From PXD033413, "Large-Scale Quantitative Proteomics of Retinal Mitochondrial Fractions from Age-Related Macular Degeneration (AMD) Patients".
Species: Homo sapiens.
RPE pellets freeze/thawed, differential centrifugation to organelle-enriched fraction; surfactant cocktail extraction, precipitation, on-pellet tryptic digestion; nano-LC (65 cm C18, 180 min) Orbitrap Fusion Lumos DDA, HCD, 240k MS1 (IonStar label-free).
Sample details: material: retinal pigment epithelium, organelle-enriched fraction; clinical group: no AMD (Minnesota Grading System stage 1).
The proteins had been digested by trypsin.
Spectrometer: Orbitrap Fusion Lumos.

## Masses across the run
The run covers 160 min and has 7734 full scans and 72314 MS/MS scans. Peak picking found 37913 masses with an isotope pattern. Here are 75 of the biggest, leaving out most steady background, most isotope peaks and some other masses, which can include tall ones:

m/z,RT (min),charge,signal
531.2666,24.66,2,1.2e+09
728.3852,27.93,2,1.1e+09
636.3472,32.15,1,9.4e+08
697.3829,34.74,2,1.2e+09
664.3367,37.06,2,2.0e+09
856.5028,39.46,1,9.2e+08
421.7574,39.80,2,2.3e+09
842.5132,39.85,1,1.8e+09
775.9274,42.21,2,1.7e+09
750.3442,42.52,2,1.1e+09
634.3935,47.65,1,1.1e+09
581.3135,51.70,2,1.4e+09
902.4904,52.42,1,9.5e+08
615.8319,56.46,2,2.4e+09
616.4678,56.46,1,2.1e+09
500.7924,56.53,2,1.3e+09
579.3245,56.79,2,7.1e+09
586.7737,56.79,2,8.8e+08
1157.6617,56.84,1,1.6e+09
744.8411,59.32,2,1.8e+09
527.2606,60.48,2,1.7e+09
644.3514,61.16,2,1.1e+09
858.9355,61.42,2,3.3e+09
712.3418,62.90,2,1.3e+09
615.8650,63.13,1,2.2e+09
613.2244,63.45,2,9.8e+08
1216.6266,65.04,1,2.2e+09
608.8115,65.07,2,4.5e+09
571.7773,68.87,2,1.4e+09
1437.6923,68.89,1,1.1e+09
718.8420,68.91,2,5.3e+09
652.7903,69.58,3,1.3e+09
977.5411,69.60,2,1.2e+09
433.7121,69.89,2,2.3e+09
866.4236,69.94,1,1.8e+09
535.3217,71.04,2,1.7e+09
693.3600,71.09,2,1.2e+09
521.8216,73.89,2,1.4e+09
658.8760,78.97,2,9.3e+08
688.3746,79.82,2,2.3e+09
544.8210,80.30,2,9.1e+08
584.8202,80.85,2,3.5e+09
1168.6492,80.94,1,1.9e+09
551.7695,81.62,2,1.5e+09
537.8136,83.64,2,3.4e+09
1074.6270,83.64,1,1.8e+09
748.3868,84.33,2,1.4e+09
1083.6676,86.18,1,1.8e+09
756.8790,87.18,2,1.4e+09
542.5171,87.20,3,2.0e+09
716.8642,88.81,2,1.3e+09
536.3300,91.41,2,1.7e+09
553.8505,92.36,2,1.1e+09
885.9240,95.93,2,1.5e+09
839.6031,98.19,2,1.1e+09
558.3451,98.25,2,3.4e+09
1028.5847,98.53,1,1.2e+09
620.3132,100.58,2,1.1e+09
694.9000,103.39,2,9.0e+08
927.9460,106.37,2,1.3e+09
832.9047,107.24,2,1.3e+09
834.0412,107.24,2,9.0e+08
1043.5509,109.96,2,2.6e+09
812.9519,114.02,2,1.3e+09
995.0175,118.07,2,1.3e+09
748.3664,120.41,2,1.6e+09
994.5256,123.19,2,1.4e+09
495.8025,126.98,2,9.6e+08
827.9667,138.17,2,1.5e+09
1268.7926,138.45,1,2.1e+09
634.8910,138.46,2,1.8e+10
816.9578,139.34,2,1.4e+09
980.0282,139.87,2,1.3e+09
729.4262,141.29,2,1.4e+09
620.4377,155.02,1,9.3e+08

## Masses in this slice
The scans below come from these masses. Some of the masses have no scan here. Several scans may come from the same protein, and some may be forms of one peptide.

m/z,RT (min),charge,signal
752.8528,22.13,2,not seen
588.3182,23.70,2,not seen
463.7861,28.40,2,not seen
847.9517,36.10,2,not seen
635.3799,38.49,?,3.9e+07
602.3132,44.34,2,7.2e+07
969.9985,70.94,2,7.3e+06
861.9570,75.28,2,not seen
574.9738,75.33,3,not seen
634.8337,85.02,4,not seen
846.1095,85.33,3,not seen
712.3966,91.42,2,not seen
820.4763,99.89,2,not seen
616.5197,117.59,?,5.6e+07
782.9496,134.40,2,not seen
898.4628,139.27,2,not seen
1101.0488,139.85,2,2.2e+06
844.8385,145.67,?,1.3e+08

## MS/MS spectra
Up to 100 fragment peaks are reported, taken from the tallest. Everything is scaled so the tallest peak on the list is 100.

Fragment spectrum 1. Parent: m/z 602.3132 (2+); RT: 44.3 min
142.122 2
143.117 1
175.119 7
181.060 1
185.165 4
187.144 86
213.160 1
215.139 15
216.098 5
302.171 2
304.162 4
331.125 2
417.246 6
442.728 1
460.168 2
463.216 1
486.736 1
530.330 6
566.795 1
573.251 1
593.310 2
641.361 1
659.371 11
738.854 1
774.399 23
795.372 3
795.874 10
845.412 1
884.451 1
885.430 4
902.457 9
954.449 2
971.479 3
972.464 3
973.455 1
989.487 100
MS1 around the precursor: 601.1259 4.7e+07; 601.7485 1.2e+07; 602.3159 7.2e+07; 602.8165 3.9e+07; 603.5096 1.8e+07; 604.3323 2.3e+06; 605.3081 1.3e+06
Interpretation: TISQDEILER
Confidence: 99%
Other contenders: nothing close
Protein: Peroxisomal bifunctional enzyme (EHHADH, Q08426)
Assignments: 175.12 = y_1+ | 304.16 = y_2+ | 417.25 = y_3+ | 530.33 = y_4+ | 659.37 = y_5+ | 774.40 = y_6+ | 902.46 = y_7+ | 989.49 = y_8+ | 215.14 = b_2+ | 302.17 = b_3+ | 641.36 = y_5-H2O+ | 884.45 = y_7-H2O+ | 885.43 = y_7-NH3+ | 442.73 = y_7-H2O++ | 971.48 = y_8-H2O+ | 972.46 = y_8-NH3+ | 486.74 = y_8-NH3++ | 187.14 = a_2+ | 593.31 = precursor-H2O++ | 216.10 = internal-SQ | 331.13 = internal-SQD | 460.17 = internal-SQDE

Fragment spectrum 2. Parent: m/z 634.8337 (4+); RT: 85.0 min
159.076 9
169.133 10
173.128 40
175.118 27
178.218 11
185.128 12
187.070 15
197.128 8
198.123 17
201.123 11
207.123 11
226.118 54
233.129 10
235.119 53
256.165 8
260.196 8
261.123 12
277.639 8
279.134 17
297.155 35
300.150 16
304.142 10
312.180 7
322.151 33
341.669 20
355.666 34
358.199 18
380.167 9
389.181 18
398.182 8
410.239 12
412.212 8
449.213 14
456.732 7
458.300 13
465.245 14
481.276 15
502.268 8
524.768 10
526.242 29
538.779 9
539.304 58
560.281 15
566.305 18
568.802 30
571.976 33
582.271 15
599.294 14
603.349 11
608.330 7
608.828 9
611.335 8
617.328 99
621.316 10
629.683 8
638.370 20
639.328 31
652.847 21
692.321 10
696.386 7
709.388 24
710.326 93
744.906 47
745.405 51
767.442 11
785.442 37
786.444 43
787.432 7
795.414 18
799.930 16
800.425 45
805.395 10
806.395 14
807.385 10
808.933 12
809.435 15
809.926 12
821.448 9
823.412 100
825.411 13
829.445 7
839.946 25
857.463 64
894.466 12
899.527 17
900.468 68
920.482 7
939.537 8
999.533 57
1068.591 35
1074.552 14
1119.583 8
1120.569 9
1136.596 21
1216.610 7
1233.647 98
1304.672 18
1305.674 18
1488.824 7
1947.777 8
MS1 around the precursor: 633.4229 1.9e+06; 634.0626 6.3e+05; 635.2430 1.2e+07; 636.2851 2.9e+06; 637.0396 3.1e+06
Interpretation: SPHPYQLPQALAPHVDFVGGLHR
Confidence: 99%
Other contenders: nothing close
Protein: Tripeptidyl-peptidase 1 (TPP1, O14773)
Assignments: 175.12 = y_1+ | 312.18 = y_2+ | 539.30 = y_5+ | 638.37 = y_6+ | 785.44 = y_7+ | 900.47 = y_8+ | 999.53 = y_9+ | 1136.60 = y_10+ | 568.80 = y_10++ | 1233.65 = y_11+ | 617.33 = y_11++ | 652.85 = y_12++ | 709.39 = y_13++ | 744.91 = y_14++ | 808.93 = y_15++ | 857.46 = y_16++ | 571.98 = y_16+++ | 322.15 = b_3+ | 582.27 = b_5+ | 710.33 = b_6+ | 355.67 = b_6++ | 823.41 = b_7+ | 412.21 = b_7++ | 524.77 = b_9++ | 560.28 = b_10++ | 233.13 = y_4-NH3++ | 799.93 = y_15-H2O++ | 800.43 = y_15-NH3++ | 304.14 = b_3-H2O+ | 692.32 = b_6-H2O+ | 805.40 = b_7-H2O+ | 809.93 = b_15-H2O++ | 795.41 = a_7+ | 185.13 = internal-AL | 198.12 = internal-PQ-CO | 207.12 = internal-PH-CO | 226.12 = internal-PQ | 235.12 = internal-PH | 256.17 = internal-ALA | 261.12 = internal-PY | 297.16 = internal-PQA | 389.18 = internal-PYQ | 398.18 = internal-HPY | 410.24 = internal-LPQA | 449.21 = internal-PHVD | 481.28 = internal-PQALA | 502.27 = internal-PYQL | 526.24 = internal-HPYQ | 745.41 = y_14++ M+1 | 809.44 = y_15++ M+1

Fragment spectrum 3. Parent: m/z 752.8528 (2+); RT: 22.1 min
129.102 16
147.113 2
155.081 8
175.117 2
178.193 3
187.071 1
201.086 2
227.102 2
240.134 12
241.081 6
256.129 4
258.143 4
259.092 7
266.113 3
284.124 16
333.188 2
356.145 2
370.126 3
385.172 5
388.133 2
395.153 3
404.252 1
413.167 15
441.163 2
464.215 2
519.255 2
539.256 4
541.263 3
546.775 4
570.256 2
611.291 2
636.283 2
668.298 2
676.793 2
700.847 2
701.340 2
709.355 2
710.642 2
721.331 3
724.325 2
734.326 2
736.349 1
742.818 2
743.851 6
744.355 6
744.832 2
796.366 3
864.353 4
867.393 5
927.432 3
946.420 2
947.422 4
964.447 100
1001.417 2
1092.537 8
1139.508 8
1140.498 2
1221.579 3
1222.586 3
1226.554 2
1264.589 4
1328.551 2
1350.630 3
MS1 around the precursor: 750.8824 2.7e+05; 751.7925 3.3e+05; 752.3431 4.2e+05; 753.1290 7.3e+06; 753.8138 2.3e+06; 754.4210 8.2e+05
Interpretation: GPEEKPAQESNYR
Confidence: 99%
Other contenders: nothing close
Protein: Sodium-dependent phosphate transporter 2 (SLC20A2, Q08357)
Assignments: 175.12 = y_1+ | 539.26 = y_4+ | 668.30 = y_5+ | 796.37 = y_6+ | 867.39 = y_7+ | 964.45 = y_8+ | 1092.54 = y_9+ | 546.78 = y_9++ | 1221.58 = y_10+ | 611.29 = y_10++ | 1350.63 = y_11+ | 155.08 = b_2+ | 284.12 = b_3+ | 413.17 = b_4+ | 541.26 = b_5+ | 709.36 = b_7+ | 946.42 = y_8-H2O+ | 947.42 = y_8-NH3+ | 266.11 = b_3-H2O+ | 395.15 = b_4-H2O+ | 256.13 = a_3+ | 385.17 = a_4+ | 743.85 = precursor-H2O++ | 227.10 = internal-PE | 240.13 = internal-EK-H2O | 258.14 = internal-EK | 356.15 = internal-PEE | 744.36 = precursor-H2O++ M+1 | 1222.59 = y_10+ M+1
Further peaks fit a co-eluting peptide: EEEAAGGEEESPDSSPHGEASR/3 at m/z 752.97, with 259.09 = b_2+ | 333.19 = y_3+ | 388.13 = b_3+ | 519.26 = y_5+ | 927.43 = y_9+ | 1139.51 = y_11+

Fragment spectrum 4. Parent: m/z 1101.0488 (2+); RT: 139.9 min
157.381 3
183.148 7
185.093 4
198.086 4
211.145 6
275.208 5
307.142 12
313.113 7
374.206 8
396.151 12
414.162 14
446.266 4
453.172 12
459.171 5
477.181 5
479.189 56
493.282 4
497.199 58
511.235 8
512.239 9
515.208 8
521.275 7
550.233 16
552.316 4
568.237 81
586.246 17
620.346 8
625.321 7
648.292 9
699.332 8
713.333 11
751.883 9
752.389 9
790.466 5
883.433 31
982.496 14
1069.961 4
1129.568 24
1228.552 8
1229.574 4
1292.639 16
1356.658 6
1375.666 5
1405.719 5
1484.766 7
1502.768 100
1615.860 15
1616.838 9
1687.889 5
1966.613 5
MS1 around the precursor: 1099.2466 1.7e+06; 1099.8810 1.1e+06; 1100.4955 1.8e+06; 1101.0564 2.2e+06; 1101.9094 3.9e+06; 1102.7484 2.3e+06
Interpretation: [Gln->pyro-Glu]-QSGGTTALPLYFVGLYC[Carbamidomethyl]DKK
Confidence: 99%
Other contenders: nothing close
Protein: Large ribosomal subunit protein mL44 (MRPL44, Q9H9J2)
Assignments: 275.21 = y_2+ | 713.33 = y_5+ | 883.43 = y_7+ | 982.50 = y_8+ | 1129.57 = y_9+ | 1292.64 = y_10+ | 1405.72 = y_11+ | 1502.77 = y_12+ | 751.88 = y_12++ | 1615.86 = y_13+ | 313.11 = b_4+ | 414.16 = b_5+ | 515.21 = b_6+ | 586.25 = b_7+ | 699.33 = b_8+ | 1375.67 = b_14+ | 1484.77 = y_12-H2O+ | 396.15 = b_5-H2O+ | 497.20 = b_6-H2O+ | 568.24 = b_7-H2O+ | 183.15 = internal-LP-CO | 211.15 = internal-LP | 374.21 = internal-PLY | 521.28 = internal-PLYF | 620.35 = internal-PLYFV | 752.39 = y_12++ M+1

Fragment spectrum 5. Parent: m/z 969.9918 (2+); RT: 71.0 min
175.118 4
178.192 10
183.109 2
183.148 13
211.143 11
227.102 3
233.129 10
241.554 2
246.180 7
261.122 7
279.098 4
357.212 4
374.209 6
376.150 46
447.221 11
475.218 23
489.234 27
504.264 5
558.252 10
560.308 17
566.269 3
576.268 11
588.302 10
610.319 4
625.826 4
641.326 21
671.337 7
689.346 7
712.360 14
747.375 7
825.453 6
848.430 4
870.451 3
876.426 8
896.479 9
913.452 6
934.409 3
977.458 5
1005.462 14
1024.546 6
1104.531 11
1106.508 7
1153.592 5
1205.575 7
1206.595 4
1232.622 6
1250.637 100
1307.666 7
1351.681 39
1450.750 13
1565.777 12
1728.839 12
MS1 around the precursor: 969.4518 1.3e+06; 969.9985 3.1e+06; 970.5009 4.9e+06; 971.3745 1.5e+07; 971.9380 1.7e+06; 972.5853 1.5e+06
Interpretation: LPYDVTPEQALAHEEVK
Confidence: 99%
Other contenders: nothing close
Protein: Ras GTPase-activating-like protein IQGAP1 (IQGAP1, P46940)
Assignments: 246.18 = y_2+ | 504.26 = y_4+ | 641.33 = y_5+ | 712.36 = y_6+ | 825.45 = y_7+ | 896.48 = y_8+ | 1024.55 = y_9+ | 1153.59 = y_10+ | 1250.64 = y_11+ | 625.83 = y_11++ | 1351.68 = y_12+ | 1450.75 = y_13+ | 1565.78 = y_14+ | 1728.84 = y_15+ | 913.45 = y_16++ | 211.14 = b_2+ | 374.21 = b_3+ | 489.23 = b_4+ | 588.30 = b_5+ | 689.35 = b_6+ | 357.21 = y_3-H2O+ | 1232.62 = y_11-H2O+ | 671.34 = b_6-H2O+ | 183.15 = a_2+ | 560.31 = a_5+ | 227.10 = internal-PE | 233.13 = internal-PY-CO | 261.12 = internal-PY | 279.10 = internal-YD | 376.15 = internal-PYD | 475.22 = internal-PYDV | 576.27 = internal-PYDVT | 610.32 = internal-PEQALA

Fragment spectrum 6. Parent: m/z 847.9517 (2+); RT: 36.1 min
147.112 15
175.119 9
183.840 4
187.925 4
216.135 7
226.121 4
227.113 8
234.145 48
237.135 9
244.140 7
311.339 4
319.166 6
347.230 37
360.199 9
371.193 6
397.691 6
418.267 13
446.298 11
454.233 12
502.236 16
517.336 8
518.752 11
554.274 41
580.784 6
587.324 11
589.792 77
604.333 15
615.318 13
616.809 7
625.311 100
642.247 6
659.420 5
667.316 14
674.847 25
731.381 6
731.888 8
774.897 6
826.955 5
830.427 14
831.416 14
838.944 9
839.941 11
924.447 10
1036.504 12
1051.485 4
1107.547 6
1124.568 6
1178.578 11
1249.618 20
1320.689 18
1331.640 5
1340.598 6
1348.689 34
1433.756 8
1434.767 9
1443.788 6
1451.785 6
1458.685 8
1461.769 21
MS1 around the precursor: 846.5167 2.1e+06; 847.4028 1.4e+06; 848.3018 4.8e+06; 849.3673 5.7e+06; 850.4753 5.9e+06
Interpretation: SRPVGHC[Carbamidomethyl]LEAAAVLSK
Confidence: 99%
Other contenders: nothing close
Protein: Pyruvate dehydrogenase E1 component subunit beta, mitochondrial (PDHB, P11177)
Assignments: 147.11 = y_1+ | 234.15 = y_2+ | 347.23 = y_3+ | 446.30 = y_4+ | 517.34 = y_5+ | 659.42 = y_7+ | 1451.79 = y_14+ | 244.14 = b_2+ | 454.23 = b_8++ | 1036.50 = b_9+ | 518.75 = b_9++ | 1107.55 = b_10+ | 554.27 = b_10++ | 1178.58 = b_11+ | 589.79 = b_11++ | 1249.62 = b_12+ | 625.31 = b_12++ | 1348.69 = b_13+ | 674.85 = b_13++ | 1461.77 = b_14+ | 731.38 = b_14++ | 774.90 = b_15++ | 216.14 = y_2-H2O+ | 1433.76 = y_14-H2O+ | 1434.77 = y_14-NH3+ | 227.11 = b_2-NH3+ | 580.78 = b_11-H2O++ | 1331.64 = b_13-NH3+ | 1320.69 = a_13+ | 838.94 = precursor-H2O++ | 731.89 = b_14++ M+1

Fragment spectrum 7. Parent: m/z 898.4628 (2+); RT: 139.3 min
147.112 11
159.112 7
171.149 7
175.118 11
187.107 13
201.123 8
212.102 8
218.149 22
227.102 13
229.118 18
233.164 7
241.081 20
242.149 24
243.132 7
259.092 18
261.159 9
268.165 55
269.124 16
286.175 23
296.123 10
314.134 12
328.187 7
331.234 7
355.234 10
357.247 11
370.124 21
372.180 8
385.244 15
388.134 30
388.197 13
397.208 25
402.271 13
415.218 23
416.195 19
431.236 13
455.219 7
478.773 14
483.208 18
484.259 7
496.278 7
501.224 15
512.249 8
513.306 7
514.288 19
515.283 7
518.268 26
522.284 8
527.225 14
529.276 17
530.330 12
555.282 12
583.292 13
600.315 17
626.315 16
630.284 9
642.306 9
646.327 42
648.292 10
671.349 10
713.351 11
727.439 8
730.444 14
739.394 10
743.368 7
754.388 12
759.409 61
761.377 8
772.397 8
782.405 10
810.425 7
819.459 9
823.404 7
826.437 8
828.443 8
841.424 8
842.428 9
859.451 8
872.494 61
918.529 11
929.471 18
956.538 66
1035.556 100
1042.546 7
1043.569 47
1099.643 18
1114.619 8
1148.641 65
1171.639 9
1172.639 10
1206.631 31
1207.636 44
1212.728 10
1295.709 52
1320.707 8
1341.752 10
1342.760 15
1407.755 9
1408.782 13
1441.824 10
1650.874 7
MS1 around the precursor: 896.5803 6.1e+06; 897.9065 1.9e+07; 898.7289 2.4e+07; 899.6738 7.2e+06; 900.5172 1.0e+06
Interpretation: EEELFLYLLQSGQAR
Confidence: 99%
Other contenders: nothing close
Protein: Peroxisomal bifunctional enzyme (EHHADH, Q08426)
Assignments: 175.12 = y_1+ | 431.24 = y_4+ | 518.27 = y_5+ | 646.33 = y_6+ | 759.41 = y_7+ | 872.49 = y_8+ | 1035.56 = y_9+ | 1148.64 = y_10+ | 1295.71 = y_11+ | 1408.78 = y_12+ | 259.09 = b_2+ | 388.13 = b_3+ | 501.22 = b_4+ | 648.29 = b_5+ | 761.38 = b_6+ | 241.08 = b_2-H2O+ | 370.12 = b_3-H2O+ | 483.21 = b_4-H2O+ | 355.23 = internal-LLQ
Further peaks fit a co-eluting peptide: VSVVEPGNFIAATSLYSPESIQAIAK/3 at m/z 897.81, with 147.11 = y_1+ | 187.11 = b_2+ | 218.15 = y_2+ | 286.18 = b_3+ | 331.23 = y_3+ | 385.24 = b_4+ | 402.27 = y_4+ | 514.29 = b_5+ | 530.33 = y_5+ | 730.44 = y_7+ | 782.41 = b_8+ | 929.47 = b_9+ | 956.54 = y_9+ | 1043.57 = y_10+ | 1206.63 = y_11+

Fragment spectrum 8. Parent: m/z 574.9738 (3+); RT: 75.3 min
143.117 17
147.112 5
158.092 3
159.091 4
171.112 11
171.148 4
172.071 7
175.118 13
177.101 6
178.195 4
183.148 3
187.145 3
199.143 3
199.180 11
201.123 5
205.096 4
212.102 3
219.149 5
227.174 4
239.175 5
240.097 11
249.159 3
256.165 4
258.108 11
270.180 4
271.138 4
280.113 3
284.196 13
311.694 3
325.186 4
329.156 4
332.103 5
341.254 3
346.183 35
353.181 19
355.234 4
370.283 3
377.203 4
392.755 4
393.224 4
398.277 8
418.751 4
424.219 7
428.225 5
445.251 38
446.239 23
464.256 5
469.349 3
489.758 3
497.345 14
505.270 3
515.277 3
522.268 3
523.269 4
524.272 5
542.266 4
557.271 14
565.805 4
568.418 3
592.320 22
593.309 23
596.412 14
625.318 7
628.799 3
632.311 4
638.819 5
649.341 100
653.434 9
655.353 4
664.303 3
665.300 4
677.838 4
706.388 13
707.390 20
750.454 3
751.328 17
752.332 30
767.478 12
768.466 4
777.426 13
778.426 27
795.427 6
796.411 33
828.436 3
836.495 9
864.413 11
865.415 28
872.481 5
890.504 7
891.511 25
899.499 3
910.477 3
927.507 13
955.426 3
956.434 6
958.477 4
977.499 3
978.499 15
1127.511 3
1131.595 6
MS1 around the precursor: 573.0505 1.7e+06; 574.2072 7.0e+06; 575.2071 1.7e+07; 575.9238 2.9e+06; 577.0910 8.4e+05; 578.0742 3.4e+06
Interpretation: KIGVVVGNC[Carbamidomethyl]FGFVGNR
Confidence: 99%
Other contenders: nothing close
Protein: Peroxisomal bifunctional enzyme (EHHADH, Q08426)
Assignments: 175.12 = y_1+ | 346.18 = y_3+ | 445.25 = y_4+ | 592.32 = y_5+ | 649.34 = y_6+ | 796.41 = y_7+ | 956.43 = y_8+ | 1127.51 = y_10+ | 398.28 = b_4+ | 497.35 = b_5+ | 596.41 = b_6+ | 653.43 = b_7+ | 767.48 = b_8+ | 927.51 = b_9+ | 464.26 = b_9++ | 1131.60 = b_11+ | 158.09 = y_1-NH3+ | 329.16 = y_3-NH3+ | 428.23 = y_4-NH3+ | 632.31 = y_6-NH3+ | 750.45 = b_8-NH3+ | 910.48 = b_9-NH3+ | 370.28 = a_4+ | 469.35 = a_5+ | 568.42 = a_6+ | 256.17 = internal-GVV | 270.18 = internal-IGV | 271.14 = internal-VGN | 332.10 = internal-GNC[Carbamidomethyl] | 355.23 = internal-GVVV

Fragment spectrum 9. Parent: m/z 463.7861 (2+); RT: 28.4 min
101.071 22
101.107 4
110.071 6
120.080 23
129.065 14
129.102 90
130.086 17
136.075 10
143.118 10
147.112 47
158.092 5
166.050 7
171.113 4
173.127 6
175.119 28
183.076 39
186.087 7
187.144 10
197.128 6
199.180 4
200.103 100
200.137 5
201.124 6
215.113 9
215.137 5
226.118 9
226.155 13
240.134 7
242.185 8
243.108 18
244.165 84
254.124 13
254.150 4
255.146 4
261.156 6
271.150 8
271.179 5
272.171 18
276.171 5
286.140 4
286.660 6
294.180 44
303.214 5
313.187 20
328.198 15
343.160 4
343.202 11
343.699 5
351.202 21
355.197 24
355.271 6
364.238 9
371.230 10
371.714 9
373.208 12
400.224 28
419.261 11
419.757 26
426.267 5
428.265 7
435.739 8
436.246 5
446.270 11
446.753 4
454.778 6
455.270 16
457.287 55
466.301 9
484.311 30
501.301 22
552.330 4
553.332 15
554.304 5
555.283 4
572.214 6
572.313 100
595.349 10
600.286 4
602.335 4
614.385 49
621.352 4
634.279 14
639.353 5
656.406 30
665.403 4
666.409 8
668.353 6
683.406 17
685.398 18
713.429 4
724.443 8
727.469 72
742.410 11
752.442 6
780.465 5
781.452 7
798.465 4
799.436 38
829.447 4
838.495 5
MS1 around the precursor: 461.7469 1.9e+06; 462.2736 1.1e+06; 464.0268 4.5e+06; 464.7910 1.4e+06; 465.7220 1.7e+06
Interpretation: KILNVDPK
Confidence: 85%
Other contenders: nothing close
Protein: Cilia- and flagella-associated protein 299 (CFAP299, Q6V702)
Assignments: 147.11 = y_1+ | 244.17 = y_2+ | 572.31 = y_5+ | 286.66 = y_5++ | 685.40 = y_6+ | 343.20 = y_6++ | 798.47 = y_7+ | 242.19 = b_2+ | 355.27 = b_3+ | 683.41 = b_6+ | 780.47 = b_7+ | 129.10 = y_1-H2O+ | 130.09 = y_1-NH3+ | 554.30 = y_5-H2O+ | 555.28 = y_5-NH3+ | 668.35 = y_6-NH3+ | 781.45 = y_7-NH3+ | 226.16 = b_4-H2O++ | 665.40 = b_6-H2O+ | 101.11 = a_1+ | 454.78 = precursor-H2O++ | 455.27 = precursor-NH3++

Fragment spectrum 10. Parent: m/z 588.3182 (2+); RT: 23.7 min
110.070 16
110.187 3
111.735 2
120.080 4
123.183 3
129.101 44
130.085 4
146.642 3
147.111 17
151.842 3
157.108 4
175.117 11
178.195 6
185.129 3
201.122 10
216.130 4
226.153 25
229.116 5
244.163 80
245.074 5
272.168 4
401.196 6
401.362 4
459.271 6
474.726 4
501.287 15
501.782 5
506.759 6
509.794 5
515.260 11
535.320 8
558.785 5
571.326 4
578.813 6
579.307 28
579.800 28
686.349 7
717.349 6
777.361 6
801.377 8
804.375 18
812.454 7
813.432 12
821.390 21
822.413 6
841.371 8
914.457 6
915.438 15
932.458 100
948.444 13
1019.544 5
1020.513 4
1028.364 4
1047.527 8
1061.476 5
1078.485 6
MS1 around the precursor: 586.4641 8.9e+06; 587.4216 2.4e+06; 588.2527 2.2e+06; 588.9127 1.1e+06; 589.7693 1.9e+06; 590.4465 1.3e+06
Interpretation: RPWNYSKPK
Confidence: 99%
Other contenders: nothing close
Protein: Large ribosomal subunit protein mL44 (MRPL44, Q9H9J2)
Assignments: 147.11 = y_1+ | 244.16 = y_2+ | 1019.54 = y_8+ | 717.35 = b_5+ | 804.38 = b_6+ | 932.46 = b_7+ | 515.26 = b_8++ | 129.10 = y_1-H2O+ | 130.09 = y_1-NH3+ | 226.15 = y_2-H2O+ | 914.46 = b_7-H2O+ | 915.44 = b_7-NH3+ | 506.76 = b_8-NH3++ | 579.31 = precursor-H2O++ | 579.80 = precursor-NH3++ | 216.13 = internal-SK

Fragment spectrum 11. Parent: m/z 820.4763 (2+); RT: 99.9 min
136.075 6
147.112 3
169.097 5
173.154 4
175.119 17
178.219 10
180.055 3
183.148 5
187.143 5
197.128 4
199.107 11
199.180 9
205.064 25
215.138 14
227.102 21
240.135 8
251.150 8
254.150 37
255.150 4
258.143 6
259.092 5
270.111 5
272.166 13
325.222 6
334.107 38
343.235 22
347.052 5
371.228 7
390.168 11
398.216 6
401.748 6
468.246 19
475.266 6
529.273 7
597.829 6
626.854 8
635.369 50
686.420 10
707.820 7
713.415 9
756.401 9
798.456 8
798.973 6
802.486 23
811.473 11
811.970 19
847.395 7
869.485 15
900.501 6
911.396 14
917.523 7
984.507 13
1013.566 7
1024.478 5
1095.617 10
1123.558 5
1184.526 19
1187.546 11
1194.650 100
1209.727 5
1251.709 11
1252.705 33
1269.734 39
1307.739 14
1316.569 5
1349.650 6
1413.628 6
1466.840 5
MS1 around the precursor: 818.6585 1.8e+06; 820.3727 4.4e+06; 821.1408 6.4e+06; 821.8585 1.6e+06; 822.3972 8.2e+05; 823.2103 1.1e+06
Interpretation: LTGVPAALDLITSGRR
Confidence: 90%
Other contenders: nothing close
Protein: Peroxisomal bifunctional enzyme (EHHADH, Q08426)
Assignments: 175.12 = y_1+ | 475.27 = y_4+ | 802.49 = y_7+ | 917.52 = y_8+ | 1269.73 = y_12+ | 635.37 = y_12++ | 713.42 = y_14++ | 215.14 = b_2+ | 371.23 = b_4+ | 1252.71 = b_13+ | 900.50 = y_8-NH3+ | 1013.57 = y_9-NH3+ | 1251.71 = y_12-H2O+ | 626.85 = y_12-NH3++ | 197.13 = b_2-H2O+ | 254.15 = b_3-H2O+ | 187.14 = a_2+ | 343.24 = a_4+ | 811.47 = precursor-H2O++ | 811.97 = precursor-NH3++ | 240.14 = internal-PAA | 258.14 = internal-TGV | 468.25 = internal-PAALD

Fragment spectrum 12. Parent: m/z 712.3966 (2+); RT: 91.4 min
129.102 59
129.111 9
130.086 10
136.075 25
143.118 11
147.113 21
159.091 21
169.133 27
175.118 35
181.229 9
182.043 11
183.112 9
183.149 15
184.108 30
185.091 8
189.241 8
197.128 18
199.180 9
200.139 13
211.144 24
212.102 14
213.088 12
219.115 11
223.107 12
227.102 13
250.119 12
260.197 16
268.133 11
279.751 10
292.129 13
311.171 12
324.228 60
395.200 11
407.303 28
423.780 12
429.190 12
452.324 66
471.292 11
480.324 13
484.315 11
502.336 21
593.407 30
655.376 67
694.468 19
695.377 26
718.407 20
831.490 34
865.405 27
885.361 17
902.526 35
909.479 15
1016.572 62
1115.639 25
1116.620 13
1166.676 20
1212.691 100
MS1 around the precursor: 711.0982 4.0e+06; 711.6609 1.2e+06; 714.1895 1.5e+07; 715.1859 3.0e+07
Interpretation: NPPVNAIS[Formyl]TTLLR
Confidence: 65%
Other contenders: NPPVNAIST[Formyl]TLLR, 25%
The peaks do not settle the modification site.
Protein: Peroxisomal bifunctional enzyme (EHHADH, Q08426)
Assignments (best match): 175.12 = y_1+ | 502.34 = y_4+ | 718.41 = y_6+ | 831.49 = y_7+ | 902.53 = y_8+ | 1016.57 = y_9+ | 1115.64 = y_10+ | 1212.69 = y_11+ | 655.38 = y_12++ | 212.10 = b_2+ | 292.13 = b_3-NH3+ | 184.11 = a_2+ | 311.17 = internal-PVN

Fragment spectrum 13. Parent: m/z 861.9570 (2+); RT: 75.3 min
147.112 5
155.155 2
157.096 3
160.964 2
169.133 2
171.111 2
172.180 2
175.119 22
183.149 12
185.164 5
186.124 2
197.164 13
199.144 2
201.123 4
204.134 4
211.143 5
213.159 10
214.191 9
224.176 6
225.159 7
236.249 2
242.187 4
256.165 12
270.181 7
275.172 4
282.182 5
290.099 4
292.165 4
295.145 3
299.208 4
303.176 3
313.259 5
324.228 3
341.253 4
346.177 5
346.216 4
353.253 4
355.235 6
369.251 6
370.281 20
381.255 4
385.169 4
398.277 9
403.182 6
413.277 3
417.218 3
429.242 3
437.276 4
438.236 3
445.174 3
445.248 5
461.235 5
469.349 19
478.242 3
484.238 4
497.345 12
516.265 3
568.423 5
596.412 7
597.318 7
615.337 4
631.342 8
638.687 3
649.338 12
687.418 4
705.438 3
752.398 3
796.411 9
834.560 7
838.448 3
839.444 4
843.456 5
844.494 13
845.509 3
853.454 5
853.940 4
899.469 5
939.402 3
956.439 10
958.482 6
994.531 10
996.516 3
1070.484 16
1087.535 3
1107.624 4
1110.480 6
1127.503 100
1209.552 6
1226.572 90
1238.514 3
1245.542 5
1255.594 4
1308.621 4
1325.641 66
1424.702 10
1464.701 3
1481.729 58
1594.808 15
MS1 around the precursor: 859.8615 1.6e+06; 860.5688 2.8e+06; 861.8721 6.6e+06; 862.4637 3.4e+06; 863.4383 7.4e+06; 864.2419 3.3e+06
The same neutral mass as scan 8, in a different charge state and at about the same time. Recurring here: scan 8's b_6+, y_1+, y_3+, y_4+, y_6+, y_7+, y_8+ and y_10+.
Interpretation: KIGVVVGNC[Carbamidomethyl]FGFVGNR
Confidence: 99%
Other contenders: nothing close
Protein: Peroxisomal bifunctional enzyme (EHHADH, Q08426)
Assignments: 175.12 = y_1+ | 346.18 = y_3+ | 445.25 = y_4+ | 649.34 = y_6+ | 796.41 = y_7+ | 956.44 = y_8+ | 1070.48 = y_9+ | 1127.50 = y_10+ | 1226.57 = y_11+ | 1325.64 = y_12+ | 1424.70 = y_13+ | 1481.73 = y_14+ | 1594.81 = y_15+ | 242.19 = b_2+ | 299.21 = b_3+ | 398.28 = b_4+ | 497.35 = b_5+ | 596.41 = b_6+ | 939.40 = y_8-NH3+ | 1110.48 = y_10-NH3+ | 1209.55 = y_11-NH3+ | 1308.62 = y_12-NH3+ | 1464.70 = y_14-NH3+ | 224.18 = b_2-H2O+ | 225.16 = b_2-NH3+ | 282.18 = b_3-NH3+ | 381.26 = b_4-NH3+ | 214.19 = a_2+ | 370.28 = a_4+ | 469.35 = a_5+ | 853.45 = precursor-NH3++ | 157.10 = internal-GV | 171.11 = internal-IG | 199.14 = internal-VV | 256.17 = internal-GVV | 270.18 = internal-IGV | 355.24 = internal-GVVV | 369.25 = internal-IGVV

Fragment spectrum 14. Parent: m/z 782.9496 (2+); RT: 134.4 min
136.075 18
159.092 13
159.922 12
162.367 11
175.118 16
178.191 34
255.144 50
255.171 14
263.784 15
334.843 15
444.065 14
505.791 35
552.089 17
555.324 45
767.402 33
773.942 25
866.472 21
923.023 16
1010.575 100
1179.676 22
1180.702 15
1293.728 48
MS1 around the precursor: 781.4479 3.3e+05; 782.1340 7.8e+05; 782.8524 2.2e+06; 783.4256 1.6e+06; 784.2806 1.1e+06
Interpretation: [Formyl]-ILSGRPPLGFLNPR
Confidence: 35%
Other contenders: nothing close
Protein: Tripeptidyl-peptidase 1 (TPP1, O14773), if the peptide is right
Assignments: 175.12 = y_1+ | 1010.58 = y_9+ | 505.79 = y_9++ | 255.17 = b_2+ | 555.32 = b_5+ | 1179.68 = b_11+ | 1293.73 = b_12+ | 255.14 = y_2-NH3+ | 773.94 = precursor-H2O++

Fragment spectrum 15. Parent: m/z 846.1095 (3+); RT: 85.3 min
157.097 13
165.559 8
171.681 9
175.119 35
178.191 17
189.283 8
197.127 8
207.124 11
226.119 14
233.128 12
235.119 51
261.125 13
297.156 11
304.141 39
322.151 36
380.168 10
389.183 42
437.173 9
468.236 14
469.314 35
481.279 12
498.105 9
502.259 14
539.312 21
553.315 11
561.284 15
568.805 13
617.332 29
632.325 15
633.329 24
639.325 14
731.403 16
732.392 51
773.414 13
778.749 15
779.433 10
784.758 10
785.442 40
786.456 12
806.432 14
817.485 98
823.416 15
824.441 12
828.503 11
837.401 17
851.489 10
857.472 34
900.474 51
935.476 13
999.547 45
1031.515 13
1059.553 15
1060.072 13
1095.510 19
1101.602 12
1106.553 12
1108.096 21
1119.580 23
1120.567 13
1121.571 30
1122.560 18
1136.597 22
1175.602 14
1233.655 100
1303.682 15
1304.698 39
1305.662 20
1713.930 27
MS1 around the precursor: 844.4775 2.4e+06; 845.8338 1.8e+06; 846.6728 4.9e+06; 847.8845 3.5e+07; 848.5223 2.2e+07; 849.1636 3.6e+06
The same neutral mass as scan 2, in a different charge state and at about the same time. Recurring here: scan 2's y_7+, y_8+, y_9+, y_10+, y_10++, y_11+, y_11++ and y_16++.
Interpretation: SPHPYQLPQALAPHVDFVGGLHR
Confidence: 99%
Other contenders: nothing close
Protein: Tripeptidyl-peptidase 1 (TPP1, O14773)
Assignments: 175.12 = y_1+ | 539.31 = y_5+ | 785.44 = y_7+ | 900.47 = y_8+ | 999.55 = y_9+ | 1136.60 = y_10+ | 568.81 = y_10++ | 1233.66 = y_11+ | 617.33 = y_11++ | 1304.70 = y_12+ | 1713.93 = y_16+ | 857.47 = y_16++ | 1059.55 = y_19++ | 1108.10 = y_20++ | 784.76 = y_21+++ | 322.15 = b_3+ | 823.42 = b_7+ | 1119.58 = b_10+ | 1303.68 = b_12+ | 233.13 = y_4-NH3++ | 304.14 = b_3-H2O+ | 1031.52 = b_9-NH3+ | 157.10 = a_2+ | 207.12 = internal-PH-CO | 226.12 = internal-PQ | 235.12 = internal-PH | 261.13 = internal-PY | 297.16 = internal-PQA | 389.18 = internal-PYQ | 481.28 = internal-PQALA

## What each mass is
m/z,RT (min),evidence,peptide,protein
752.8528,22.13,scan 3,GPEEKPAQESNYR,SLC20A2
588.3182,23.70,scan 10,RPWNYSKPK,MRPL44
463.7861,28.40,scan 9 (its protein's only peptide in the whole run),KILNVDPK,CFAP299 (rests on one peptide)
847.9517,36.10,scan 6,SRPVGHC[Carbamidomethyl]LEAAAVLSK,PDHB
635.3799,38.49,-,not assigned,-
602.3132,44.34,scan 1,TISQDEILER,EHHADH
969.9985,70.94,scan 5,LPYDVTPEQALAHEEVK,IQGAP1
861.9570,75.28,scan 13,KIGVVVGNC[Carbamidomethyl]FGFVGNR,EHHADH
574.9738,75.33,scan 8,KIGVVVGNC[Carbamidomethyl]FGFVGNR,EHHADH
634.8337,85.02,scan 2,SPHPYQLPQALAPHVDFVGGLHR,TPP1
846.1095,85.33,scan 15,SPHPYQLPQALAPHVDFVGGLHR,TPP1
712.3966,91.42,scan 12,NPPVNAIS[Formyl]TTLLR (site uncertain),EHHADH
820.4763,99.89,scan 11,LTGVPAALDLITSGRR,EHHADH
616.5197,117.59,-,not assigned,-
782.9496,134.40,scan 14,[Formyl]-ILSGRPPLGFLNPR (only a guess),"TPP1, if the peptide is right"
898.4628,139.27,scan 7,EEELFLYLLQSGQAR,EHHADH
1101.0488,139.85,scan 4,[Gln->pyro-Glu]-QSGGTTALPLYFVGLYC[Carbamidomethyl]DKK,MRPL44
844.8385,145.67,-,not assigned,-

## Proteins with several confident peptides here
- Scans 1, 7, 8, 11, 12 and 13: 5 peptides of Peroxisomal bifunctional enzyme (EHHADH, Q08426). These scans cover residues 18-30, 142-157, 252-266, 468-483 and 613-622 of its 723 residues.
- Scans 4 and 10: 2 peptides of Large ribosomal subunit protein mL44 (MRPL44, Q9H9J2). These scans cover residues 260-279 and 312-320 of its 332 residues.